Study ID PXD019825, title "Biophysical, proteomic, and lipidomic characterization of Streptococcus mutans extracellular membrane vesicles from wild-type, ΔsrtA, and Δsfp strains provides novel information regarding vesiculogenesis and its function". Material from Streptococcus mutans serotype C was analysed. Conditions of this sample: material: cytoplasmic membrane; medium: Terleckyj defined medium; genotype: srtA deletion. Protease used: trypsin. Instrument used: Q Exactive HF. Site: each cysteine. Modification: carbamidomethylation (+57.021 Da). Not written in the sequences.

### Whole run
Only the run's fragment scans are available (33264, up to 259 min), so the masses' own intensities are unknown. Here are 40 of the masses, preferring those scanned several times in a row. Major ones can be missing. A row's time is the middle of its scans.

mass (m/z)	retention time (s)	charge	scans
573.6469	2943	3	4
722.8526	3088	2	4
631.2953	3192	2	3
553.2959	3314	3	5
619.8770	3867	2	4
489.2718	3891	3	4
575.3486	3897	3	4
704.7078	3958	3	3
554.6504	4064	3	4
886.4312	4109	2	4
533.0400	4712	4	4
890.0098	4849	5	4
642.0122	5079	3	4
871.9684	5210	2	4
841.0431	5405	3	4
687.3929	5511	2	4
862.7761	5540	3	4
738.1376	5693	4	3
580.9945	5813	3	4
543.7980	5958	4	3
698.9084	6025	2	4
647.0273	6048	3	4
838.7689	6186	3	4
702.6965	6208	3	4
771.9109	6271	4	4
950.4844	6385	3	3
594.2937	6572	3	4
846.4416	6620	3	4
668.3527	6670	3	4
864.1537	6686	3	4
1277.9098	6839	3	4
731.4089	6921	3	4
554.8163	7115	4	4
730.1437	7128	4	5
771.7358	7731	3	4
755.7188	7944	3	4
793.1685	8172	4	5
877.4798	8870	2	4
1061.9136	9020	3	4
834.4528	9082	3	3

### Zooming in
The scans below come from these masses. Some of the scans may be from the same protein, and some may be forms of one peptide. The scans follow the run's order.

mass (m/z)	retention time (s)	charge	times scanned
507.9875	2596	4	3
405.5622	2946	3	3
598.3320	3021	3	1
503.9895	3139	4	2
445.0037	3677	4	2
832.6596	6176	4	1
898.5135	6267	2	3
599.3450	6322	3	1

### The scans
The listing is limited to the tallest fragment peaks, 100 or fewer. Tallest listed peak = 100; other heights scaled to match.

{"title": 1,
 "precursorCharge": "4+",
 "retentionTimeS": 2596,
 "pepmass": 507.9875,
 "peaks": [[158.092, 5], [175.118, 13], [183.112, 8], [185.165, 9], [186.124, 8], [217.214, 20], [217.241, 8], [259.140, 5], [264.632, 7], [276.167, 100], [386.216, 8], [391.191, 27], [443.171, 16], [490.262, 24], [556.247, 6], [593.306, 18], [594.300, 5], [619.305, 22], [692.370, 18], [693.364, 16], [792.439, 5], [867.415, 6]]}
Peptide call: SM[Oxidation]HALEEGKYTFEVDTR
Certainty: confident
From: Large ribosomal subunit protein uL23 (rplW, A0AAX1K133)
Explained peaks: 276.167 is y2; 391.191 is y3; 490.262 is y4; 619.305 is y5; 443.171 is b4; 175.118 is y1; 186.124 is int(GK); 867.415 is y7; 556.247 is b5; 158.092 is y1-NH3; 259.140 is y2-NH3

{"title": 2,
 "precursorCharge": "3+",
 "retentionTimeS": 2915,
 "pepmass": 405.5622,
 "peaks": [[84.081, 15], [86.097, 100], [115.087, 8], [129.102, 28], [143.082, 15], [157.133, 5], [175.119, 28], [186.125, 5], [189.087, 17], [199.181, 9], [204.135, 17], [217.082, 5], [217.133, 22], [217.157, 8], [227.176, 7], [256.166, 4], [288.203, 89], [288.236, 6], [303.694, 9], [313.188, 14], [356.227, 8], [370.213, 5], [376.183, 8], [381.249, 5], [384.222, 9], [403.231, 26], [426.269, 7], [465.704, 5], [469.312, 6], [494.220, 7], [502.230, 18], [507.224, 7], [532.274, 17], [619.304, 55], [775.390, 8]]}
Peptide call: ILAAAGVSEDIR
Certainty: confident
From: Small ribosomal subunit protein uS13 (rpsM, Q8DS35)
Explained peaks: 86.097 is imm L/I; 288.203 is y2; 619.304 is y5; 175.119 is y1; 403.231 is y3; 189.087 is int(SE-CO); 532.274 is y4; 143.082 is int(AA); 199.181 is a2; 775.390 is y7; 115.087 is int(AA-CO); 227.176 is b2; 217.082 is int(SE); 256.166 is int(LAA)

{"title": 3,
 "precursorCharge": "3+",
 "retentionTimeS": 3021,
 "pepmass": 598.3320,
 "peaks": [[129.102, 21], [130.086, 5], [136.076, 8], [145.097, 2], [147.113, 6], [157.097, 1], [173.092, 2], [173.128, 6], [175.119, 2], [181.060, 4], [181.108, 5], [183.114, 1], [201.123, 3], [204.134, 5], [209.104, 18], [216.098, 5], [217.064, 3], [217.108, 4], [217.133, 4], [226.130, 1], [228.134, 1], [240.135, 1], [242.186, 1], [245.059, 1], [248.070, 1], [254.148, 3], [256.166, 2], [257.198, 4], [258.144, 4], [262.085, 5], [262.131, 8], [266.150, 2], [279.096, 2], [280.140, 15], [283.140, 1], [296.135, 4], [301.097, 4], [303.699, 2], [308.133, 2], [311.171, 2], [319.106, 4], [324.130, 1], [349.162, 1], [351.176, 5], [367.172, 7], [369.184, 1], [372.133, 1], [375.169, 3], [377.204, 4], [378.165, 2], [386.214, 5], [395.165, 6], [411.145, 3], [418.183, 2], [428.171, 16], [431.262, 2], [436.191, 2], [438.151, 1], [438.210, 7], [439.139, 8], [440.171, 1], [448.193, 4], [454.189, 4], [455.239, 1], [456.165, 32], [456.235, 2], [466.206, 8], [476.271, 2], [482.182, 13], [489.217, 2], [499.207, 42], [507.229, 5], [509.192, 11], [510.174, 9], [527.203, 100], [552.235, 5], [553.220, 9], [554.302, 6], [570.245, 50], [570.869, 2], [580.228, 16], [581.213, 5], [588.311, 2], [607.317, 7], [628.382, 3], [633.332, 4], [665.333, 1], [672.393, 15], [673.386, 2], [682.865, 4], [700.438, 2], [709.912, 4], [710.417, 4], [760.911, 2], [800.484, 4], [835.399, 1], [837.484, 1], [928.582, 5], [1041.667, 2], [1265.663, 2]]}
Peptide call: M[Oxidation]NLYDVIKKPVVTEK
Certainty: fairly confident
From: Large ribosomal subunit protein uL23 (rplW, A0AAX1K133)
Explained peaks: 129.102 is y1-H2O; 672.393 is y6; 136.076 is imm Y; 147.113 is y1; 262.085 is b2; 130.086 is y1-NH3; 928.582 is y8; 800.484 is y7; 710.417 is y12 2+ isotope; 377.204 is y3; 258.144 is y2-H2O; 709.912 is y12 2+; 628.382 is y11 2+; 375.169 is b3; 476.271 is y4; 311.171 is b3-CH4SO; 1041.667 is y9; 570.869 is y10 2+; 245.059 is b2-NH3

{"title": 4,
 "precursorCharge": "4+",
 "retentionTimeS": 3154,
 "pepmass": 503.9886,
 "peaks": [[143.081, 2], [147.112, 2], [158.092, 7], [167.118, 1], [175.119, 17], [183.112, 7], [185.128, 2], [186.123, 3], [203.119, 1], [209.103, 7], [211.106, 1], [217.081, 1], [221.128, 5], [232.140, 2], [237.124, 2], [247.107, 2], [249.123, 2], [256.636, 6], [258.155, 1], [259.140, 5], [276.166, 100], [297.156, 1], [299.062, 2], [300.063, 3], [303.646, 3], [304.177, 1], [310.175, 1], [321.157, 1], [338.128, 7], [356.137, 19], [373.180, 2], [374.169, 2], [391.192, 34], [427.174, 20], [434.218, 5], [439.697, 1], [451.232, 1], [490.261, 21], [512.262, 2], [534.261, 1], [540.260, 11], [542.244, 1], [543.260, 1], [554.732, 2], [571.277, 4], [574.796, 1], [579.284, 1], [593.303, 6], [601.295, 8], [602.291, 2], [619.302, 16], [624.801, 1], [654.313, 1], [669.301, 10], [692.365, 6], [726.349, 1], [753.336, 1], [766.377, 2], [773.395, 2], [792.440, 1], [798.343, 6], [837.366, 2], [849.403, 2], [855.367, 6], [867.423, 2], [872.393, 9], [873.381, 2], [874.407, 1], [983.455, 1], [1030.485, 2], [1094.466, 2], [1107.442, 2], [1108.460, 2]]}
Relative to scan 1, the neutral mass is about 16.00 Da lighter. Shared peaks include scan 1's y1, y2, y3, y4, y5 and y7. Shifted by that mass: that scan's b4 to 427.174, b5 to 540.260.
Peptide call: SMHALEEGKYTFEVDTR
Certainty: confident
From: Large ribosomal subunit protein uL23 (rplW, A0AAX1K133)
Explained peaks: 276.166 is y2; 391.192 is y3; 490.261 is y4; 427.174 is b4; 356.137 is b3; 175.119 is y1; 619.302 is y5; 540.260 is b5; 669.301 is b6; 601.295 is y5-H2O; 209.103 is int(HA); 158.092 is y1-NH3; 338.128 is b3-H2O; 855.367 is b8; 798.343 is b7; 434.218 is y7 2+; 259.140 is y2-NH3; 221.128 is int(TF-CO); 571.277 is y9-NH3 2+; 186.123 is int(GK); 374.169 is y3-NH3; 837.366 is b8-H2O; 237.124 is y4-NH3 2+; 867.423 is y7; 766.377 is y6; 512.262 is a5; 185.128 is int(AL); 1030.485 is y8; 373.180 is y3-H2O; 849.403 is y7-H2O; 249.123 is int(TF); 983.455 is b9; 451.232 is int(HALE); 753.336 is b13-H2O 2+; 217.081 is int(DT); 258.155 is y2-H2O

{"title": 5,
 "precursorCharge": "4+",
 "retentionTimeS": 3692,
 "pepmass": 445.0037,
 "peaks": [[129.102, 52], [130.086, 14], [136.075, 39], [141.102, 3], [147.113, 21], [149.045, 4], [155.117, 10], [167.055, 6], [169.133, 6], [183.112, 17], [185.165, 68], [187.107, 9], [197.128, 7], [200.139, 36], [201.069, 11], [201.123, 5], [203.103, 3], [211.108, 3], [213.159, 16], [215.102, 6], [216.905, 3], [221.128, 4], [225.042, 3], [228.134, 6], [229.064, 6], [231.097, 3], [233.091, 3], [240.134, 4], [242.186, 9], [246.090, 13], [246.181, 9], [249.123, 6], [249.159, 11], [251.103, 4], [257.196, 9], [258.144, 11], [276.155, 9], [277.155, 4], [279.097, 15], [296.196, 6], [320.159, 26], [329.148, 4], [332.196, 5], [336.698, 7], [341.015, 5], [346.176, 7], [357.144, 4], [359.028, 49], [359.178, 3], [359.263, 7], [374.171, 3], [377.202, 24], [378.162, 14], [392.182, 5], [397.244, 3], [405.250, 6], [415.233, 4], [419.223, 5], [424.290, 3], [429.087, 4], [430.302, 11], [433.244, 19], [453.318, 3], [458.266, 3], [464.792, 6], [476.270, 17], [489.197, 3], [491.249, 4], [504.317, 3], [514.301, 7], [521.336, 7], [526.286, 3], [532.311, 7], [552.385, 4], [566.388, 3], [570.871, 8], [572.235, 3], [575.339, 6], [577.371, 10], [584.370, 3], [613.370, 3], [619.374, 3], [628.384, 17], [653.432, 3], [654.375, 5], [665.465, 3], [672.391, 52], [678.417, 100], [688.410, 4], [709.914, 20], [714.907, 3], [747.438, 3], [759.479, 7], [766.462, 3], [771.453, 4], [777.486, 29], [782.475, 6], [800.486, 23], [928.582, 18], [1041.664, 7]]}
Relative to scan 3, the neutral mass is about 15.99 Da lighter. Shared peaks include scan 3's y4, y6, y7, y8, y9, y10 2+, y11 2+ and y12 2+. Moved by the same mass: scan 3's b2 to 246.090, b3 to 359.178.
Peptide call: MNLYDVIKKPVVTEK
Certainty: confident
From: Large ribosomal subunit protein uL23 (rplW, A0AAX1K133)
Explained peaks: 129.102 is y1-H2O; 672.391 is y6; 136.075 is imm Y; 377.202 is y3; 800.486 is y7; 147.113 is y1; 709.914 is y12 2+; 928.582 is y8; 628.384 is y11 2+; 476.270 is y4; 378.162 is int(YDV); 130.086 is y1-NH3; 246.090 is b2; 258.144 is y2-H2O; 276.155 is y2; 570.871 is y10 2+; 521.336 is y9 2+; 336.698 is y6 2+; 1041.664 is y9; 296.196 is int(PVV); 229.064 is b2-NH3; 575.339 is y5; 782.475 is y7-H2O; 464.792 is y8 2+; 392.182 is int(LYD); 654.375 is y6-H2O; 491.249 is int(LYDV); 359.178 is b3; 397.244 is int(PVVT); 766.462 is y13 2+; 526.286 is int(PVVTE); 619.374 is y11-H2O 2+; 424.290 is int(KPVV); 453.318 is int(KKPV)
Looks chimeric with: IVTFALVK (2+, m/z 445.79): 213.159 is b2; 246.181 is y2; 359.263 is y3; 430.302 is y4; 532.311 is b5; 577.371 is y5; 678.417 is y6; 777.486 is y7

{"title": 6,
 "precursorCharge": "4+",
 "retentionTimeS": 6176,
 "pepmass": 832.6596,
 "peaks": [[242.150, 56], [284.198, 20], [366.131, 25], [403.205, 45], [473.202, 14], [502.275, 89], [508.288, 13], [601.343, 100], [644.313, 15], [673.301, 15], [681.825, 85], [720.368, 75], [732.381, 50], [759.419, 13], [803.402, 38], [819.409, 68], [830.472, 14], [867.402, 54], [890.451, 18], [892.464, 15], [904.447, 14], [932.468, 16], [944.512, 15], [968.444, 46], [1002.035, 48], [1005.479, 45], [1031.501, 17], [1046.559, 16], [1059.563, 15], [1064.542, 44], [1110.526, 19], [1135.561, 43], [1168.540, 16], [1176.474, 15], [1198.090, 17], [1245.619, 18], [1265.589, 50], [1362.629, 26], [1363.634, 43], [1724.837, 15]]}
Peptide call: IQSYDLTILEDNKHFFPPYDASMVVNNR at M+1
Certainty: fairly confident
From: Osmoprotectant ABC transporter substrate-binding protein (IGS65_007395, A0AAX1K1X3)
Explained peaks: 601.343 is y5; 502.275 is y4; 681.825 is y12 2+; 819.409 is y7; 242.150 is b2; 732.381 is y6; 1265.589 is y11; 403.205 is y3; 1005.479 is y9; 1363.634 is b23 2+; 803.402 is b7-H2O; 1362.629 is y12; 366.131 is int(SYD); 890.451 is y8; 1245.619 is b21-H2O 2+; 1031.501 is b17 2+; 1168.540 is y10; 473.202 is int(PPYD)

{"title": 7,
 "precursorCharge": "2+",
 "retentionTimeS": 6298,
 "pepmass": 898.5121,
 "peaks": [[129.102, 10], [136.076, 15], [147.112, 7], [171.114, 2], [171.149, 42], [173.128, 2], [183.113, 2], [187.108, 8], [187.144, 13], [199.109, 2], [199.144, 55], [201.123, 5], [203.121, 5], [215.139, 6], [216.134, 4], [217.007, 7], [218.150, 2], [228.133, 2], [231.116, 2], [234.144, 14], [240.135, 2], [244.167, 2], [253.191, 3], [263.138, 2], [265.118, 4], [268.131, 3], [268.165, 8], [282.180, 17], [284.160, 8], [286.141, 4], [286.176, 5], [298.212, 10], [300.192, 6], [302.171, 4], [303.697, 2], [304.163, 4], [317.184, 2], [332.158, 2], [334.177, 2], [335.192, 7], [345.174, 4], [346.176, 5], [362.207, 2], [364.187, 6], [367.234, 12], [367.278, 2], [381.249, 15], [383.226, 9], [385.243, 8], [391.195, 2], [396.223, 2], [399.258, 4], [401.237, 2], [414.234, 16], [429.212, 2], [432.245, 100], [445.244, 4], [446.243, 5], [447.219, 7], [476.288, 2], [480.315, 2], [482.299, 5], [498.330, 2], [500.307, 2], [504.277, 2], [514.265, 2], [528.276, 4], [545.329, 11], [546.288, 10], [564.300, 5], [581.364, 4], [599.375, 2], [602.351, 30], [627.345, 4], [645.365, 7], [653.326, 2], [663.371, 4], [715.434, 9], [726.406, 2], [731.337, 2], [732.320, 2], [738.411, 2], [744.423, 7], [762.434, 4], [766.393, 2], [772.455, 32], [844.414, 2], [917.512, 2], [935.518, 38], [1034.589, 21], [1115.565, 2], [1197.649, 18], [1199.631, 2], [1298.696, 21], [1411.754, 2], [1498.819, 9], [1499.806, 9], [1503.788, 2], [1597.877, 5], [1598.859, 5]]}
Peptide call: VVVSLTYVYGIGLPTSK
Certainty: confident
From: Small ribosomal subunit protein uS13 (rpsM, Q8DS35)
Explained peaks: 432.245 is y4; 199.144 is b2; 171.149 is a2; 935.518 is y9; 772.455 is y8; 602.351 is y6; 1034.589 is y10; 1298.696 is y12; 1197.649 is y11; 282.180 is int(VSL-H2O); 414.234 is y4-H2O; 381.249 is int(IGLP); 136.076 is imm Y; 234.144 is y2; 187.144 is int(LT-CO); 367.234 is b4-H2O; 545.329 is y5; 298.212 is b3; 129.102 is y1-H2O; 715.434 is y7; 1498.819 is y14; 385.243 is b4; 284.160 is int(SLT-H2O); 268.165 is int(GLP); 187.108 is int(VS); 335.192 is y3; 147.112 is y1; 744.423 is b7-H2O; 300.192 is int(VSL); 215.139 is int(LT); 364.187 is int(TYV); 201.123 is int(SL); 286.176 is int(VVS); 1597.877 is y15; 346.176 is int(TYV-H2O); 399.258 is int(VVSL); 762.434 is b7; 216.134 is y2-H2O; 265.118 is int(TY); 302.171 is int(SLT); 581.364 is b6-H2O; 286.141 is int(PTS); 268.131 is int(PTS-H2O); 173.128 is int(SL-CO); 401.237 is int(VSLT); 199.109 is int(PT); 171.114 is int(GI); 334.177 is int(YGI); 480.315 is b5-H2O; 263.138 is int(YV); 228.133 is int(GIG); 599.375 is b6; 917.512 is y9-H2O; 391.195 is int(YGIG); 498.330 is b5; 317.184 is y3-H2O; 183.113 is int(SL-H2O)

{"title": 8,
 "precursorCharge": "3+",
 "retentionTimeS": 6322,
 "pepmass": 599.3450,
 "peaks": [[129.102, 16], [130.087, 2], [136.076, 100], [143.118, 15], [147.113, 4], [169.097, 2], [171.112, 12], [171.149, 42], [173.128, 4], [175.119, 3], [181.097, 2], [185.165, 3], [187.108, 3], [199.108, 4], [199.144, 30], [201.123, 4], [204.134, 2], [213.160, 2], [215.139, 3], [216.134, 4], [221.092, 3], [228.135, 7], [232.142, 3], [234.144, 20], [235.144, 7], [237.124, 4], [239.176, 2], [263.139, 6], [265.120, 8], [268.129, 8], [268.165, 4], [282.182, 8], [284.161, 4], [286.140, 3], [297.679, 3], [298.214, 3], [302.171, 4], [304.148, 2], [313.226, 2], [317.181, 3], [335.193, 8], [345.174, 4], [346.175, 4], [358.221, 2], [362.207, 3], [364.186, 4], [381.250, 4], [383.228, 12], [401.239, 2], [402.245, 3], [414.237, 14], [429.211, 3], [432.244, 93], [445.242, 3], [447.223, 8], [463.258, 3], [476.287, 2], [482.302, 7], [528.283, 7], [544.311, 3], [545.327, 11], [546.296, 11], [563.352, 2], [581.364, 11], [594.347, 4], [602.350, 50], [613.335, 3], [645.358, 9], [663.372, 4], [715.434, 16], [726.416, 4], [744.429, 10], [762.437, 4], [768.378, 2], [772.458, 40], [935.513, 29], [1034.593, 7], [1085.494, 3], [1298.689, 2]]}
Same neutral mass as scan 7, in a different charge state and at about the same time. Shared peaks include that scan's y4, y5, y6, y7, y8, y9, y10 and y12.
Peptide call: VVVSLTYVYGIGLPTSK
Certainty: confident
From: Small ribosomal subunit protein uS13 (rpsM, Q8DS35)
Explained peaks: 136.076 is imm Y; 432.244 is y4; 602.350 is y6; 171.149 is a2; 772.458 is y8; 199.144 is b2; 935.513 is y9; 234.144 is y2; 129.102 is y1-H2O; 715.434 is y7; 143.118 is int(GI-CO); 414.237 is y4-H2O; 171.112 is int(GI); 581.364 is b6-H2O; 545.327 is y5; 744.429 is b7-H2O; 265.120 is int(TY); 335.193 is y3; 268.129 is int(PTS-H2O); 235.144 is int(YV-CO); 228.135 is int(GIG); 1034.593 is y10; 263.139 is int(YV); 173.128 is int(SL-CO); 237.124 is int(TY-CO); 302.171 is int(SLT); 762.437 is b7; 284.161 is int(SLT-H2O); 346.175 is int(TYV-H2O); 147.113 is y1; 216.134 is y2-H2O; 364.186 is int(TYV); 268.165 is int(GLP); 199.108 is int(PT); 381.250 is int(IGLP); 201.123 is int(SL); 221.092 is int(YG); 298.214 is b3; 187.108 is int(VS); 317.181 is y3-H2O; 286.140 is int(PTS); 215.139 is int(LT); 401.239 is int(VSLT); 1298.689 is y12; 358.221 is y7 2+; 130.087 is y1-NH3; 181.097 is int(PT-H2O); 169.097 is int(VS-H2O)

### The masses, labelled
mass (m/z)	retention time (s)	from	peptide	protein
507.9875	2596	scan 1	SM[Oxidation]HALEEGKYTFEVDTR	rplW
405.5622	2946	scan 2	ILAAAGVSEDIR	rpsM
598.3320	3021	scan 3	M[Oxidation]NLYDVIKKPVVTEK	rplW
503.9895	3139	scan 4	SMHALEEGKYTFEVDTR	rplW
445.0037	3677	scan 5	MNLYDVIKKPVVTEK	rplW
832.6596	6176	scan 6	IQSYDLTILEDNKHFFPPYDASMVVNNR at M+1	Osmoprotectant ABC transporter substrate-binding protein (A0AAX1K1X3)
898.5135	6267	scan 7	VVVSLTYVYGIGLPTSK	rpsM
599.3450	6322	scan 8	VVVSLTYVYGIGLPTSK	rpsM

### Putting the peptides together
- Scans 1, 3, 4 and 5: 2 peptides of Large ribosomal subunit protein uL23 (rplW, A0AAX1K133). These scans cover residues 1-32 of its 99 residues.
- Scans 2, 7 and 8: 2 peptides of Small ribosomal subunit protein uS13 (rpsM, Q8DS35). These scans cover residues 15-31 and 33-44 of its 121 residues.